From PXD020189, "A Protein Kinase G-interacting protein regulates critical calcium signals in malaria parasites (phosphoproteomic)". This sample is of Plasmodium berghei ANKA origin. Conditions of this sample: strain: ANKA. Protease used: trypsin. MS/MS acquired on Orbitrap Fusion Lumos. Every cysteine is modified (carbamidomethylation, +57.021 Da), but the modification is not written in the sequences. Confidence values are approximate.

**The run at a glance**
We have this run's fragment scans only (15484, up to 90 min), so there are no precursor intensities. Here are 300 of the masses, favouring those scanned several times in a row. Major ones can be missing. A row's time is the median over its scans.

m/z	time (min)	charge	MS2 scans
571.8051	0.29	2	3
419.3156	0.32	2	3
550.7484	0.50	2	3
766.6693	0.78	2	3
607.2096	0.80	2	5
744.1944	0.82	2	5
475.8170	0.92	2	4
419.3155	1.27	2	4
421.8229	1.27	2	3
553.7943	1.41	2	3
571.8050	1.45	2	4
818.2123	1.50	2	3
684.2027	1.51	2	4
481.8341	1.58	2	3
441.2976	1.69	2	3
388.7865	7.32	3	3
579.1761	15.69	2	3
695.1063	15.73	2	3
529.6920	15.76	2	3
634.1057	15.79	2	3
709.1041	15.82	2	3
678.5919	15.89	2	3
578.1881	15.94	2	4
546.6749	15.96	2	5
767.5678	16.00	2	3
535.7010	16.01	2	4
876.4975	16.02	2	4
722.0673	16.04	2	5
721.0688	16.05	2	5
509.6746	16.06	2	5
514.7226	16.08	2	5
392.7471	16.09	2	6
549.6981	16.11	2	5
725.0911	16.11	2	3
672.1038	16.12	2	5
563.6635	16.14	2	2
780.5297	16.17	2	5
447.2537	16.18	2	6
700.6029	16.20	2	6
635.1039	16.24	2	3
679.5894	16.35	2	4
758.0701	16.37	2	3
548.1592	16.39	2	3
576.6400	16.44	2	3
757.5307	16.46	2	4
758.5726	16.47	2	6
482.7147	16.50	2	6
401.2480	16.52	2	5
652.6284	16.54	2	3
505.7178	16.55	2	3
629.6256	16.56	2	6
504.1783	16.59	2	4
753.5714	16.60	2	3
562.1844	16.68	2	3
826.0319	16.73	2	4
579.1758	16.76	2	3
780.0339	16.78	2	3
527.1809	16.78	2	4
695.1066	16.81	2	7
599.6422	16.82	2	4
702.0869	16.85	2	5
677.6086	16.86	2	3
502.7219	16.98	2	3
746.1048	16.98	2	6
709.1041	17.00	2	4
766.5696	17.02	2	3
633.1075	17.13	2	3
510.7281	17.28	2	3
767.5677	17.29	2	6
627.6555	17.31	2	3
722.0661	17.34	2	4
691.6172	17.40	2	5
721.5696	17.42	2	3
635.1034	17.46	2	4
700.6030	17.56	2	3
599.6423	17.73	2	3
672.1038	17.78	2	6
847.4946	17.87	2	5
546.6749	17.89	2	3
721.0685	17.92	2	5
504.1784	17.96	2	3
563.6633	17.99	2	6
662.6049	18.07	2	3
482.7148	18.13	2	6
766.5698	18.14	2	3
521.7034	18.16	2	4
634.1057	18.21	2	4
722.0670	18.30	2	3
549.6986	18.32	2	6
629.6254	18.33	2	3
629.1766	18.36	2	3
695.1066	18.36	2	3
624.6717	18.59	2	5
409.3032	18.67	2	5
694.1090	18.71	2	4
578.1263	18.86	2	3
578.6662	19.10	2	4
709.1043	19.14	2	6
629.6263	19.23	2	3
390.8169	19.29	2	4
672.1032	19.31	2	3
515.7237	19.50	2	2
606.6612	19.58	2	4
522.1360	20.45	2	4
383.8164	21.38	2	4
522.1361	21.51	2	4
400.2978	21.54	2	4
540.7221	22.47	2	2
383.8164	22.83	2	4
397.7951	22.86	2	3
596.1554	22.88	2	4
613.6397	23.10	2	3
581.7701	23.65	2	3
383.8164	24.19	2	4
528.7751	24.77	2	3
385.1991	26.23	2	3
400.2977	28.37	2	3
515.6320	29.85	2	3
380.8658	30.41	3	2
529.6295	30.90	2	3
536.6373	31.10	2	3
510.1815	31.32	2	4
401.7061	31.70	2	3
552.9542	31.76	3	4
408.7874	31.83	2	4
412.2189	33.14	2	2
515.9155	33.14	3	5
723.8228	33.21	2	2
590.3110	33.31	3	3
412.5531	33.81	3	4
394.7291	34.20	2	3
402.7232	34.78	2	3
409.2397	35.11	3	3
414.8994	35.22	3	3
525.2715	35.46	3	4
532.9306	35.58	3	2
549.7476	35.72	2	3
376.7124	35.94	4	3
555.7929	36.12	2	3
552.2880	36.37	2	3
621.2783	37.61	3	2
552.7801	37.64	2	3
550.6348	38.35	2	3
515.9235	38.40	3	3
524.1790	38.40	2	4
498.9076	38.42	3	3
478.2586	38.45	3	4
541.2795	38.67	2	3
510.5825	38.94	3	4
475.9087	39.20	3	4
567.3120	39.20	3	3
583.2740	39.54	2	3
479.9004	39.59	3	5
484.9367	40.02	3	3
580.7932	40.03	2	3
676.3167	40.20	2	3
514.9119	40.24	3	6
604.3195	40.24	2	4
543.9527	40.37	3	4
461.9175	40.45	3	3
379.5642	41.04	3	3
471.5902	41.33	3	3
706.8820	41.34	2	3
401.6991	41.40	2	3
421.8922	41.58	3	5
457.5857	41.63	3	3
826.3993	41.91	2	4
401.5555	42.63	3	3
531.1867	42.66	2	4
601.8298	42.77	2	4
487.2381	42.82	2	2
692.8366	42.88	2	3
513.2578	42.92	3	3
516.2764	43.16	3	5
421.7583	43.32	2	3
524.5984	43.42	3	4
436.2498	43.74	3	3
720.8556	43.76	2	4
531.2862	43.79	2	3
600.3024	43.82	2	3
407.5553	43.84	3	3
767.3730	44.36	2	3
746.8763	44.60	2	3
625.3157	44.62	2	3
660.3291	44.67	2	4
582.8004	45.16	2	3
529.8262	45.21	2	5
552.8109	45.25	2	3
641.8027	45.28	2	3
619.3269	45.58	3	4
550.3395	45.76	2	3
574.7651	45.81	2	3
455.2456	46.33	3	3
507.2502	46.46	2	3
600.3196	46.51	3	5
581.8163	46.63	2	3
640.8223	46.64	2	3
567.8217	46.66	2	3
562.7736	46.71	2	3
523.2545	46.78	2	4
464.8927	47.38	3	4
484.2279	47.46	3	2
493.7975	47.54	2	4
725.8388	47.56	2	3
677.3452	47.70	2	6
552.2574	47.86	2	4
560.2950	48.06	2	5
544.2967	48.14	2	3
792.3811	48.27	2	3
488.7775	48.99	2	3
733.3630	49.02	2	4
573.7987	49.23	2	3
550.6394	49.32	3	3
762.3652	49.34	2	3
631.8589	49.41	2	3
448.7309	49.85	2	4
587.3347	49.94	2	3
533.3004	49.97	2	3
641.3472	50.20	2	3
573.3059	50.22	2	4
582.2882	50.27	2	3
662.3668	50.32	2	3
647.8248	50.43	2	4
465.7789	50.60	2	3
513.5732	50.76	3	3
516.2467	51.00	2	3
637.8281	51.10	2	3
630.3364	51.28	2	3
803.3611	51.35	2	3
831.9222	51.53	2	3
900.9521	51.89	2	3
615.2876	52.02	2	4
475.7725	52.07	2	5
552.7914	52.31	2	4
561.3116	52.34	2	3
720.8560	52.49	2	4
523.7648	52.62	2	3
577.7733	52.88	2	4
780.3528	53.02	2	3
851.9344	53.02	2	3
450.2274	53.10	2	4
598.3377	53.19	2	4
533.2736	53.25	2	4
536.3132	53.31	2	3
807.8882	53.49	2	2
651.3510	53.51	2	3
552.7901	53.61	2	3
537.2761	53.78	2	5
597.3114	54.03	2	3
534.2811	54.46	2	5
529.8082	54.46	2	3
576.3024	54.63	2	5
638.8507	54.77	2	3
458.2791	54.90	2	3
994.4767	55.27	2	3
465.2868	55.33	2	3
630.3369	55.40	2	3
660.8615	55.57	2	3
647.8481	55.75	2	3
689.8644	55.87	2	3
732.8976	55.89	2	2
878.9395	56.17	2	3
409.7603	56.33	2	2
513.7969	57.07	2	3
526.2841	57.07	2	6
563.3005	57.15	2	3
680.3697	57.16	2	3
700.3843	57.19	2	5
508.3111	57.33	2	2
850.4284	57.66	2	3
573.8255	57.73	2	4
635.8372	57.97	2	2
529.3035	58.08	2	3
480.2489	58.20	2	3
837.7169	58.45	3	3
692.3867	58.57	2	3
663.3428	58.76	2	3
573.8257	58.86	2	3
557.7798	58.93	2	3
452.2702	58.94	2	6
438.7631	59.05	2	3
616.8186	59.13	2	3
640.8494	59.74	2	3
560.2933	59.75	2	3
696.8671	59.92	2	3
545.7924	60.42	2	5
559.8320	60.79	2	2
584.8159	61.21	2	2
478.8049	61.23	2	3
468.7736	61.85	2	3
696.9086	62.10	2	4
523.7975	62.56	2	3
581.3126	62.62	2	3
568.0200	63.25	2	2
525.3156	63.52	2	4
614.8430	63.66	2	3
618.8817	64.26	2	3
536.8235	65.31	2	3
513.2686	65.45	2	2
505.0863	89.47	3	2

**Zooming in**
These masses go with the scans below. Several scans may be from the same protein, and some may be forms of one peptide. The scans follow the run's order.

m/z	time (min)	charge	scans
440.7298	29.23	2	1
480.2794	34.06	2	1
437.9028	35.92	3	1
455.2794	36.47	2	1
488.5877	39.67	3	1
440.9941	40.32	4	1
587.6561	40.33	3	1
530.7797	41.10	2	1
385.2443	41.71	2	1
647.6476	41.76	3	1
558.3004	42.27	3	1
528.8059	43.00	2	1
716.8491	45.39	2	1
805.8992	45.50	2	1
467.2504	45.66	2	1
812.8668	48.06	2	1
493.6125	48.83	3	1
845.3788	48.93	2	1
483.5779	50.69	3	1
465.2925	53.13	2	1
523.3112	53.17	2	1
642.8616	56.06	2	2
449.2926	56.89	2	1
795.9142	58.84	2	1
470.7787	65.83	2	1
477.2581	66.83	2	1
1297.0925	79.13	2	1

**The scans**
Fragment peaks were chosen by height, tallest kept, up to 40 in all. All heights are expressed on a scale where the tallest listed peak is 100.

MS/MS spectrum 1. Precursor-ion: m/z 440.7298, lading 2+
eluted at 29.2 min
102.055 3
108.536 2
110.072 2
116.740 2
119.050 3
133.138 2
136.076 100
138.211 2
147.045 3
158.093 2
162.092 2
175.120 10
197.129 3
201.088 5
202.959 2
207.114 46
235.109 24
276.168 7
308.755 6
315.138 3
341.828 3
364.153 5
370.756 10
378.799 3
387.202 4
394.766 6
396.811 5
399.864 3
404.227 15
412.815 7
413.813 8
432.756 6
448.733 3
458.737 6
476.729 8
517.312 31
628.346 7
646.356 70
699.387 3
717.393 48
Call: YAEIQTR - 0.99
Explained peaks: 136.076 immonium Y; 646.356 y5; 717.393 y6; 207.114 a2; 517.312 y4; 235.109 b2; 404.227 y3; 175.120 y1; 628.346 y5-H2O; 276.168 y2; 364.153 b3; 201.088 AE internal; 387.202 y3-NH3; 699.387 y6-H2O; 102.055 immonium E; 158.093 y1-NH3

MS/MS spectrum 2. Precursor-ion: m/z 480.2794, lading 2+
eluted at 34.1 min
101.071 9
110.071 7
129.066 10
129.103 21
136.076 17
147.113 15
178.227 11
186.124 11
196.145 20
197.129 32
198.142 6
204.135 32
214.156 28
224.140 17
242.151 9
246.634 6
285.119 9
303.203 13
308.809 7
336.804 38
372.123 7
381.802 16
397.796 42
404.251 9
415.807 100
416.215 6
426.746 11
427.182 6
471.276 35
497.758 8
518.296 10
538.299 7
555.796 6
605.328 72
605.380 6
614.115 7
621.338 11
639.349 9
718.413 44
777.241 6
Call: QIISNTVGK - 0.99
Explained peaks: 605.328 y6; 718.413 y7; 471.276 precursor-H2O++; 204.135 y2; 214.156 a2; 129.103 y1-H2O; 224.140 b2-H2O; 147.113 y1; 303.203 y3; 186.124 y2-H2O; 518.296 y5; 101.071 a1; 404.251 y4; 242.151 b2; 639.349 b6-H2O; 538.299 b5-H2O; 416.215 ISNT internal

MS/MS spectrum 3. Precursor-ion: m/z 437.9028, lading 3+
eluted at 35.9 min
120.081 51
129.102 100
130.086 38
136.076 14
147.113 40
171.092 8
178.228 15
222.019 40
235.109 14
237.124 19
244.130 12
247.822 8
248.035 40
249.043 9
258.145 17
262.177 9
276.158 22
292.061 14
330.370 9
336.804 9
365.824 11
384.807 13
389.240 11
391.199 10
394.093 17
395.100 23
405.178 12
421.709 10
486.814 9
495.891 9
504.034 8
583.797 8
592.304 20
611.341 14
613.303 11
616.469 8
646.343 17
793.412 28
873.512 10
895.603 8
Call: KFDKFEQIEK - 0.99
Explained peaks: 129.102 y1-H2O; 120.081 immonium F; 147.113 y1; 130.086 y1-NH3; 793.412 y6; 276.158 y2; 592.304 y9++; 258.145 y2-H2O; 646.343 y5; 405.178 FEQ internal; 389.240 y3; 391.199 b3; 583.797 y9-NH3++

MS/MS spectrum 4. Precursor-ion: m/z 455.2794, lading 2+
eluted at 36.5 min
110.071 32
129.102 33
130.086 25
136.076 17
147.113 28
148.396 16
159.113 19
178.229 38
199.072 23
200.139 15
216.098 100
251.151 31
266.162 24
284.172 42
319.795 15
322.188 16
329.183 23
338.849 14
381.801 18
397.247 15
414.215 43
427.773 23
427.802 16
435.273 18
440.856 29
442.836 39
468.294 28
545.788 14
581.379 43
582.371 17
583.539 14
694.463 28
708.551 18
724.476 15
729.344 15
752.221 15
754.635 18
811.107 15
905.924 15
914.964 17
Call: TNIIAIHK - 0.99
Explained peaks: 216.098 b2; 581.379 y5; 284.172 y2; 129.102 y1-H2O; 110.071 immonium H; 147.113 y1; 468.294 y4; 694.463 y6; 130.086 y1-NH3; 266.162 y2-H2O; 329.183 b3; 199.072 b2-NH3; 435.273 IAIH internal; 322.188 AIH internal

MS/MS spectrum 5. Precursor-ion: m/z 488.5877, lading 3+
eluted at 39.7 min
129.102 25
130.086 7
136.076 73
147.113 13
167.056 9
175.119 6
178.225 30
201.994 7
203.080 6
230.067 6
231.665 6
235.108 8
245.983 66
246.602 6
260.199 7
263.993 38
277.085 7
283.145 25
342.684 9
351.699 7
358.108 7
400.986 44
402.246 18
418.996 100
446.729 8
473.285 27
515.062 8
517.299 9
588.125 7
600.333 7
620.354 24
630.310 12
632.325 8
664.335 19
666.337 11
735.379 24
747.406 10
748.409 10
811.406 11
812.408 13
Call: KKEEDVDFANLR - 0.99
Explained peaks: 473.285 y4; 129.102 b2++; 735.379 y6; 620.354 y5; 402.246 y3; 630.310 b5; 175.119 y1

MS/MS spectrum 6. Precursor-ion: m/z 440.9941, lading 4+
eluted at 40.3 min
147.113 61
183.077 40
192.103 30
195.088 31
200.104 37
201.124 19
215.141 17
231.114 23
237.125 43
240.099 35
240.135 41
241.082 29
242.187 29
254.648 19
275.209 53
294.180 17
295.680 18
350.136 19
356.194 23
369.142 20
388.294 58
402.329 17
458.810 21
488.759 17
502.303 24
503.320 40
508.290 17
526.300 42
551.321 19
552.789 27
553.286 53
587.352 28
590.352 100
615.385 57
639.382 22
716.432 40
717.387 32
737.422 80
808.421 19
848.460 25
Call: AQKPTIQEQFSDLKK - 0.99
Explained peaks: 590.352 y5; 737.422 y6; 147.113 y1; 388.294 y3; 553.286 y9-NH3++; 275.209 y2; 526.300 b5; 503.320 y4; 183.077 b2-NH3; 200.104 b2; 717.387 y12++; 242.187 LK internal; 552.789 y9-H2O++; 848.460 y7-NH3; 639.382 b6; 350.136 FSD internal; 254.648 b5-H2O++; 295.680 y5++; 508.290 b5-H2O; 488.759 y8-H2O++; 215.141 TI internal

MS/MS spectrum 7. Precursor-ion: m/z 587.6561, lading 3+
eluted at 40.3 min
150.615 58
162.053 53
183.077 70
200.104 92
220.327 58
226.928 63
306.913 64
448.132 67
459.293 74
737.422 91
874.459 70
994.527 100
Call: AQKPTIQEQFSDLKK - 0.60; alternatively other - 0.40
Explained peaks: 994.527 y8; 200.104 b2; 737.422 y6; 183.077 b2-NH3

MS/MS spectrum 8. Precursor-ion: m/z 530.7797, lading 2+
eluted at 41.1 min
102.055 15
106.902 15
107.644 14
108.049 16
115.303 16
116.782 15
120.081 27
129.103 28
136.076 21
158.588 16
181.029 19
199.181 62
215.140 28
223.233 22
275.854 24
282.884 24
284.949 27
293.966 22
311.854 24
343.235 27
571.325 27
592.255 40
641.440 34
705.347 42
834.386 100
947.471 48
Call: IIEIDDTNK - 0.90
Explained peaks: 834.386 y7; 199.181 a2; 947.471 y8; 705.347 y6; 592.255 y5; 129.103 y1-H2O; 102.055 immonium E

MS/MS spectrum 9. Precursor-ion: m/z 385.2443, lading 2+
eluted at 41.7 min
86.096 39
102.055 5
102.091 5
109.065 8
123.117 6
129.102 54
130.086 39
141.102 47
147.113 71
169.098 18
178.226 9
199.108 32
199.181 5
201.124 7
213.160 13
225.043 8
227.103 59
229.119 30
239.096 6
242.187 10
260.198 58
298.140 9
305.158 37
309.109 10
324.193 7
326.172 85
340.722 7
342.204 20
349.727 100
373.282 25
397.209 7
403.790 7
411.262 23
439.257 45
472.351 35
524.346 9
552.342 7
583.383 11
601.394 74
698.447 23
Call: APEVILK - 0.99
Explained peaks: 349.727 y6++; 326.172 PEV internal; 601.394 y5; 147.113 y1; 227.103 PE internal; 260.198 y2; 129.102 y1-H2O; 141.102 a2; 439.257 PEVI internal; 130.086 y1-NH3; 86.096 immonium L/I; 472.351 y4; 199.108 PE-CO internal; 229.119 EV internal; 373.282 y3; 698.447 y6; 342.204 EVI internal; 169.098 b2; 213.160 VI internal; 583.383 y5-H2O; 242.187 y2-H2O; 298.140 b3; 324.193 EVI-H2O internal; 201.124 EV-CO internal; 552.342 PEVIL internal; 340.722 y6-H2O++; 397.209 b4; 102.055 immonium E

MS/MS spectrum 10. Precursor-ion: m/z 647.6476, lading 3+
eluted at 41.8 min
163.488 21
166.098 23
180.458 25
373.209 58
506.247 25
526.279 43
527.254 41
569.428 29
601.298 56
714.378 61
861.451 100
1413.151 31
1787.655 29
Call: KPYHYNNYFLNNPEK - 0.90
Explained peaks: 861.451 y7; 714.378 y6; 373.209 y3; 601.298 y5; 526.279 b4

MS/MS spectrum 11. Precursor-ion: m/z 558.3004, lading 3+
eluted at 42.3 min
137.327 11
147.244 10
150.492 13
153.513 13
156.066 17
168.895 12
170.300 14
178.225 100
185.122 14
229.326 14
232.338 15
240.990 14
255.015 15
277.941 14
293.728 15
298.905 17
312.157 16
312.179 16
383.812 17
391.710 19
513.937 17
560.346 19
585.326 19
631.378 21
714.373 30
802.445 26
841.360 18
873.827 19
Call: KVEDINTAGNALSNVK - 0.90
Explained peaks: 714.373 b14++; 802.445 y8; 631.378 y6; 585.326 b5; 560.346 y5; 391.710 b7-H2O++

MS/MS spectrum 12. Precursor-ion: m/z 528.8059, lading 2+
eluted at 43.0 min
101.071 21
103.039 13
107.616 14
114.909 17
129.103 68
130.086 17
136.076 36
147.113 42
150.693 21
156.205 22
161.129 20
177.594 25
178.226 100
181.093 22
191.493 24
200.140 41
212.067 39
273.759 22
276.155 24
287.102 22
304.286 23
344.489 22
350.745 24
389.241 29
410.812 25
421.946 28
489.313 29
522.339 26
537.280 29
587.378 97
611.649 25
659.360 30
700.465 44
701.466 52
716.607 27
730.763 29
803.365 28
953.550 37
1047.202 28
Call: NNQIVVIEK - 0.90
Explained peaks: 587.378 y5; 129.103 y1-H2O; 700.465 y6; 147.113 y1; 212.067 b2-NH3; 389.241 y3; 276.155 y2; 101.071 immonium Q; 130.086 y1-NH3

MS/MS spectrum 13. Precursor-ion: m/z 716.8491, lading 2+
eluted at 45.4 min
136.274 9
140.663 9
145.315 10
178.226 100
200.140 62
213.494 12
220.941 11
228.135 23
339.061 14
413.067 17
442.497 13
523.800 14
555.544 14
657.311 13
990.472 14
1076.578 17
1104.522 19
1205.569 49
Call: NLTNDSDIADINK - 0.90
Explained peaks: 200.140 a2; 1205.569 y11; 228.135 b2; 1104.522 y10; 990.472 y9

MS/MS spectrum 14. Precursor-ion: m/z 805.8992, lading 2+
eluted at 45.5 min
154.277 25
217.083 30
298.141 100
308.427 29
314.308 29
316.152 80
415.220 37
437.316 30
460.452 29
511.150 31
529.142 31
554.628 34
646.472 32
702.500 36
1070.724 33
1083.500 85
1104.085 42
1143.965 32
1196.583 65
Call: VSEVINSEQTEFTK - 0.60; alternatively other - 0.40
Explained peaks: 298.141 b3-H2O; 1083.500 y9; 316.152 b3; 1196.583 y10; 415.220 b4; 217.083 SE internal

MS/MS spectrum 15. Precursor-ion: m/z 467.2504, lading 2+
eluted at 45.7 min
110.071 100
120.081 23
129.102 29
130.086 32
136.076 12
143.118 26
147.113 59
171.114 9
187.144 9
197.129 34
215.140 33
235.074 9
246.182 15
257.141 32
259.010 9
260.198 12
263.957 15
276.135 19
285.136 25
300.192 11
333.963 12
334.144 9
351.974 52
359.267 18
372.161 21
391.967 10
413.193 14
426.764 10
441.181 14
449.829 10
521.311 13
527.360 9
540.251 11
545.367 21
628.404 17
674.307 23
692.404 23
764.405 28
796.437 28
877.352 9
Call: HFQFNLK - 0.98
Explained peaks: 110.071 immonium H; 147.113 y1; 257.141 a2; 130.086 y1-NH3; 129.102 y1-H2O; 796.437 y6; 285.136 b2; 674.307 b5; 120.081 immonium F; 276.135 FQ internal; 413.193 b3; 521.311 y4; 260.198 y2

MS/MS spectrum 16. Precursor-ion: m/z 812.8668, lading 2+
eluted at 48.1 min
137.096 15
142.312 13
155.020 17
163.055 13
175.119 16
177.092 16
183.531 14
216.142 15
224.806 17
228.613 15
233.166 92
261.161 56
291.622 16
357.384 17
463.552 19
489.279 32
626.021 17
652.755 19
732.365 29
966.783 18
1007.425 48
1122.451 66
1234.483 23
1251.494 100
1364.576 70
Call: IFIEDCDNEVNTR - 0.99
Explained peaks: 1251.494 y10; 233.166 a2; 1364.576 y11; 1122.451 y9; 261.161 b2; 1007.425 b8; 489.279 y4; 732.365 y6; 175.119 y1

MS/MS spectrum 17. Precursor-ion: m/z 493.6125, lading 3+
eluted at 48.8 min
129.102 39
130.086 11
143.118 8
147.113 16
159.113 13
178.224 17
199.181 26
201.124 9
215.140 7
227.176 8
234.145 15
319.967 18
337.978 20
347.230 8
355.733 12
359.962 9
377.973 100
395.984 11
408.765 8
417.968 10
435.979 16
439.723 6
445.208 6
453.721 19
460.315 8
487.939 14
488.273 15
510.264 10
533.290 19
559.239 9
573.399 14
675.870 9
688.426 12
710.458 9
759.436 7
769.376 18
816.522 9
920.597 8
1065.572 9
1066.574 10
Call: KGDEEPIHIILSK - 0.99
Explained peaks: 129.102 y1-H2O; 453.721 b8++; 769.376 b7; 147.113 y1; 234.145 y2; 488.273 precursor-NH3+++ iso1; 573.399 y5; 487.939 precursor-NH3+++; 355.733 y6++; 130.086 y1-NH3; 510.264 b9++; 559.239 b5; 710.458 y6; 675.870 y12++; 347.230 y3; 920.597 y8; 460.315 y4; 445.208 b8-NH3++

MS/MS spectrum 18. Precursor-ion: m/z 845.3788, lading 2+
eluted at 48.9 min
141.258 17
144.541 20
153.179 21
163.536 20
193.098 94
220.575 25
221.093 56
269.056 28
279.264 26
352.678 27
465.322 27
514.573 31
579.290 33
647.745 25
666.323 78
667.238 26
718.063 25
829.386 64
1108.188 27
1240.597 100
Call: GYNDPSNLYSGNFNK - 0.90
Explained peaks: 1240.597 y11; 193.098 a2; 666.323 y6; 829.386 y7; 221.093 b2; 579.290 y5

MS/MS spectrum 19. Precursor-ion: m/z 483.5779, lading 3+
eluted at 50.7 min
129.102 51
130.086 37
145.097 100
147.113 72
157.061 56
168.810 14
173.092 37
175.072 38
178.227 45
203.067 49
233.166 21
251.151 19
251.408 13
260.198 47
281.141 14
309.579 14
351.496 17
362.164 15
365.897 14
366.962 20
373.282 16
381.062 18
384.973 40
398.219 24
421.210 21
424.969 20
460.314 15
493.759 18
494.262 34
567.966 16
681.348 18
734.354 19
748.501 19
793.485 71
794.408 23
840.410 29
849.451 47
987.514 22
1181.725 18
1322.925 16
Call: SDFLHTCQSIIK - 0.99
Explained peaks: 147.113 y1; 129.102 y1-H2O; 203.067 b2; 260.198 y2; 849.451 y7; 175.072 a2; 130.086 y1-NH3; 398.219 FLH internal; 493.759 y8++; 681.348 y11++; 373.282 y3; 460.314 y4

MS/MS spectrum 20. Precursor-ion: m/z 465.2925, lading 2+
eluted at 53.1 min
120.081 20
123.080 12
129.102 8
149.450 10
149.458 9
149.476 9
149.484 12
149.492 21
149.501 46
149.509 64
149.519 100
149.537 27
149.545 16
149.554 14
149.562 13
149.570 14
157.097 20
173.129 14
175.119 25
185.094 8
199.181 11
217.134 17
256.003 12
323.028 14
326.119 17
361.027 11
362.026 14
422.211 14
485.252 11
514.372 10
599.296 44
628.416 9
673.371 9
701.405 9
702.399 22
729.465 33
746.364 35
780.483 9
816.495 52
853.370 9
Call: ISTNLLIR - 0.99
Explained peaks: 816.495 y7; 729.465 y6; 175.119 y1; 173.129 a2; 514.372 y4; 628.416 y5

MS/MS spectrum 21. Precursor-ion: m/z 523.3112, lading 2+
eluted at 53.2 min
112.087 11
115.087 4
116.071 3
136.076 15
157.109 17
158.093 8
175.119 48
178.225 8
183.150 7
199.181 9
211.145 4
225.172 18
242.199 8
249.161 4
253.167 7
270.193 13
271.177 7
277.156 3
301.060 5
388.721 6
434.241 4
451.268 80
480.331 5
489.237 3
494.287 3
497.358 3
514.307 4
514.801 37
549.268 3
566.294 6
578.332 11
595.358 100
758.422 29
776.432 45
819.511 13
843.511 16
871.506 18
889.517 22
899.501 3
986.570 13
Call: RLPIDYLR - 0.99
Explained peaks: 595.358 b5; 451.268 y3; 175.119 y1; 776.432 y6; 514.801 precursor-NH3++; 758.422 b6; 889.517 y7; 871.506 b7; 157.109 y1-H2O; 843.511 a7; 136.076 immonium Y; 270.193 b2; 578.332 b5-NH3; 112.087 immonium R-NH3; 242.199 a2; 158.093 y1-NH3; 183.150 LP-CO internal; 271.177 y2-NH3; 253.167 b2-NH3; 388.721 y6++; 566.294 y4; 480.331 b4; 249.161 YL-CO internal; 211.145 LP internal; 514.307 precursor-H2O++; 434.241 y3-NH3; 489.237 PIDY internal; 277.156 YL internal; 549.268 y4-NH3

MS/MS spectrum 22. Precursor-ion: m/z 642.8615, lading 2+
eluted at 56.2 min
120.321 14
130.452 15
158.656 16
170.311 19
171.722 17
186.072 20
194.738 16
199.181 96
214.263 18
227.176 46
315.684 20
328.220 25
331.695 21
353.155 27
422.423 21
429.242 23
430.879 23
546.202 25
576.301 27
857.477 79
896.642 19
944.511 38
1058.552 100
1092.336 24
Call: ILNSPLASLNDK - 0.90
Explained peaks: 1058.552 y10; 199.181 a2; 857.477 y8; 227.176 b2; 944.511 y9; 576.301 y5; 429.242 y8++

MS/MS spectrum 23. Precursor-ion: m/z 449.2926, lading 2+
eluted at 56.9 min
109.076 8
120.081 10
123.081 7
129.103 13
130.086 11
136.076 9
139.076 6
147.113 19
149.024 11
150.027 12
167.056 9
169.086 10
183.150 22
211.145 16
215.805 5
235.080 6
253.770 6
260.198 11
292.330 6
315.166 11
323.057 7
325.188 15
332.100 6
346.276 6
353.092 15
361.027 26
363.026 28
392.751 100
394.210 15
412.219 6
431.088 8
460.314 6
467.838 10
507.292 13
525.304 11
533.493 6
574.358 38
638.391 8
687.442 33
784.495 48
Call: IPLNSILK - 0.99
Explained peaks: 392.751 y7++; 784.495 y7; 574.358 y5; 687.442 y6; 183.150 a2; 147.113 y1; 211.145 b2; 325.188 PLN internal; 507.292 b5-H2O; 129.103 y1-H2O; 315.166 LNS internal; 525.304 b5; 130.086 y1-NH3; 260.198 y2; 638.391 b6; 460.314 y4; 412.219 PLNS internal

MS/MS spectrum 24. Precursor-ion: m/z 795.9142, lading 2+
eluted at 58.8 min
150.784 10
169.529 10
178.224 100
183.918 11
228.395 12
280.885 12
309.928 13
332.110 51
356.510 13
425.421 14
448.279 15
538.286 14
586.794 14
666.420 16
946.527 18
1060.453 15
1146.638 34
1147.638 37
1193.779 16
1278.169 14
Call: TDDISLEQIQISTK - 0.90
Explained peaks: 332.110 b3; 1147.638 y10 iso1; 1146.638 y10; 946.527 y8; 448.279 y4

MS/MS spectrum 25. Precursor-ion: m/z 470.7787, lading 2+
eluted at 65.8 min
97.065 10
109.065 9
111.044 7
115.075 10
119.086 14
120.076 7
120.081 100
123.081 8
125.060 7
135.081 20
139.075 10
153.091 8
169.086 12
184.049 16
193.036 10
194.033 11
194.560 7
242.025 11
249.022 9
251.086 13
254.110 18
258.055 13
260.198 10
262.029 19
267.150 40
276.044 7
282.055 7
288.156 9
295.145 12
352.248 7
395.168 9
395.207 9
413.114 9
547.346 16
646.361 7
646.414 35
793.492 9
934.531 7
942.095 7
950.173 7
Call: FFVSSLLK - 0.98
Explained peaks: 120.081 immonium F; 267.150 a2; 646.414 y6; 547.346 y5; 295.145 b2; 260.198 y2; 288.156 SSL internal; 793.492 y7

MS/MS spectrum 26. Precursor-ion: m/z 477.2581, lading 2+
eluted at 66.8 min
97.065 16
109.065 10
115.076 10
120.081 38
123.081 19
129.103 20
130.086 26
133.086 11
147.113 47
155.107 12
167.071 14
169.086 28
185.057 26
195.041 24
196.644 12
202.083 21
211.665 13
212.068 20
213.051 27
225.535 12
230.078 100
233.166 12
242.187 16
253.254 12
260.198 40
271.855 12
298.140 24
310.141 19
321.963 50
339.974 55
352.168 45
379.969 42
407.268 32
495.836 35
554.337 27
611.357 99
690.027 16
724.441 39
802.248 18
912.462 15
Call: DNLGFFLK - 0.99
Explained peaks: 230.078 b2; 611.357 y5; 147.113 y1; 352.168 GFF internal; 260.198 y2; 724.441 y6; 120.081 immonium F; 407.268 y3; 213.051 b2-NH3; 554.337 y4; 130.086 y1-NH3; 202.083 a2; 129.103 y1-H2O; 212.068 b2-H2O; 242.187 y2-H2O

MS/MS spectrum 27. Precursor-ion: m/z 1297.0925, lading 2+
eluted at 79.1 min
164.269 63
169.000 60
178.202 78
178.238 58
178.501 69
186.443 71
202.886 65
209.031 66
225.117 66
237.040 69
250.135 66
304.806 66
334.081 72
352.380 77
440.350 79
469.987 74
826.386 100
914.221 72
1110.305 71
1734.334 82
Call: no peptide assigned

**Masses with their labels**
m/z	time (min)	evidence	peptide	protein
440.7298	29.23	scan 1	YAEIQTR	non-specific serine/threonine protein kinase (A0A509ADR3)
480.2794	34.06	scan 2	QIISNTVGK	non-specific serine/threonine protein kinase (A0A509ADR3)
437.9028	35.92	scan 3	KFDKFEQIEK	non-specific serine/threonine protein kinase (A0A509ADR3)
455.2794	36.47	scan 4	TNIIAIHK	Uncharacterized protein (A0A509ARB9)
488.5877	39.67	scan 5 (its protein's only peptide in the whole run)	KKEEDVDFANLR	W2 domain-containing protein (A0A509AJX7) (rests on one peptide)
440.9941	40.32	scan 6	AQKPTIQEQFSDLKK	Pre-mRNA-processing factor 6, putative (A0A509AK68)
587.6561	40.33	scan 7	AQKPTIQEQFSDLKK (uncertain)	Pre-mRNA-processing factor 6, putative (A0A509AK68), if the peptide is right
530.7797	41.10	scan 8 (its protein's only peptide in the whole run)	IIEIDDTNK	WD repeat-containing protein, putative (A0A509AJV4) (rests on one peptide)
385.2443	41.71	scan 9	APEVILK	non-specific serine/threonine protein kinase (A0A509ADR3)
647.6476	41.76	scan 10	KPYHYNNYFLNNPEK	non-specific serine/threonine protein kinase (A0A509ADR3)
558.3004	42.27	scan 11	KVEDINTAGNALSNVK	Uncharacterized protein (A0A509ARB9)
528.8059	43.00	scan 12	NNQIVVIEK	Uncharacterized protein (A0A509ARB9)
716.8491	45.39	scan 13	NLTNDSDIADINK	Pre-mRNA-processing factor 6, putative (A0A509AK68)
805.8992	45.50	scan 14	VSEVINSEQTEFTK (uncertain)	Rab GTPase activator and protein kinase, putative (A0A509AJD3), if the peptide is right
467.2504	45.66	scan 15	HFQFNLK	Ubiquitin carboxyl-terminal hydrolase 2, putative (A0A509ANJ3)
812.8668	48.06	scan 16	IFIEDCDNEVNTR	Ubiquitin carboxyl-terminal hydrolase 2, putative (A0A509ANJ3)
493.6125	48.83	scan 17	KGDEEPIHIILSK	Uncharacterized protein (A0A509ARB9)
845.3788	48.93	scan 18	GYNDPSNLYSGNFNK	non-specific serine/threonine protein kinase (A0A509ADR3)
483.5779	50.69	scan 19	SDFLHTCQSIIK	Pre-mRNA-processing factor 6, putative (A0A509AK68)
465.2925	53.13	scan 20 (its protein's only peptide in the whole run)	ISTNLLIR	Nucleic acid binding protein, putative (A0A509AFI1) (rests on one peptide)
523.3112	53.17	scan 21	RLPIDYLR	non-specific serine/threonine protein kinase (A0A509ADR3)
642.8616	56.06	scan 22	ILNSPLASLNDK	Rab GTPase activator and protein kinase, putative (A0A509AJD3)
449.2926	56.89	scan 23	IPLNSILK	Uncharacterized protein (A0A509AS36)
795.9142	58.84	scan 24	TDDISLEQIQISTK	non-specific serine/threonine protein kinase (A0A509ADR3)
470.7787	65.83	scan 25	FFVSSLLK	Rab GTPase activator and protein kinase, putative (A0A509AJD3)
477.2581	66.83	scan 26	DNLGFFLK	Ubiquitin carboxyl-terminal hydrolase 2, putative (A0A509ANJ3)
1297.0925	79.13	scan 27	not assigned	-

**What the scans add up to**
- Scans 1, 2, 3, 9, 10, 18, 21 and 24: 8 peptides of non-specific serine/threonine protein kinase (PBANKA_0401100, A0A509ADR3). These scans cover residues 375-388, 440-448, 544-558, 570-577, 705-711, 715-721, 977-991 and 1252-1261 of its 1306 residues.
- Scans 4, 11, 12 and 17: 4 peptides of Uncharacterized protein (PBANKA_1419000, A0A509ARB9). These scans cover residues 523-535, 989-1004, 1021-1029 and 1226-1233 of its 1340 residues.
- Scans 6, 13 and 19: 3 peptides of Pre-mRNA-processing factor 6, putative (PBANKA_0937400, A0A509AK68). These scans cover residues 115-129, 333-345 and 569-580 of its 1162 residues. Scan 7 may belong here too.
- Scans 15, 16 and 26: 3 peptides of Ubiquitin carboxyl-terminal hydrolase 2, putative (PBANKA_1231500, A0A509ANJ3). These scans cover residues 71-83, 112-118 and 974-981 of its 1218 residues.
- Scans 22 and 25: 2 peptides of Rab GTPase activator and protein kinase, putative (PBANKA_0621500, A0A509AJD3). These scans cover residues 263-274 and 442-449 of its 1639 residues. Scan 14 may belong here too.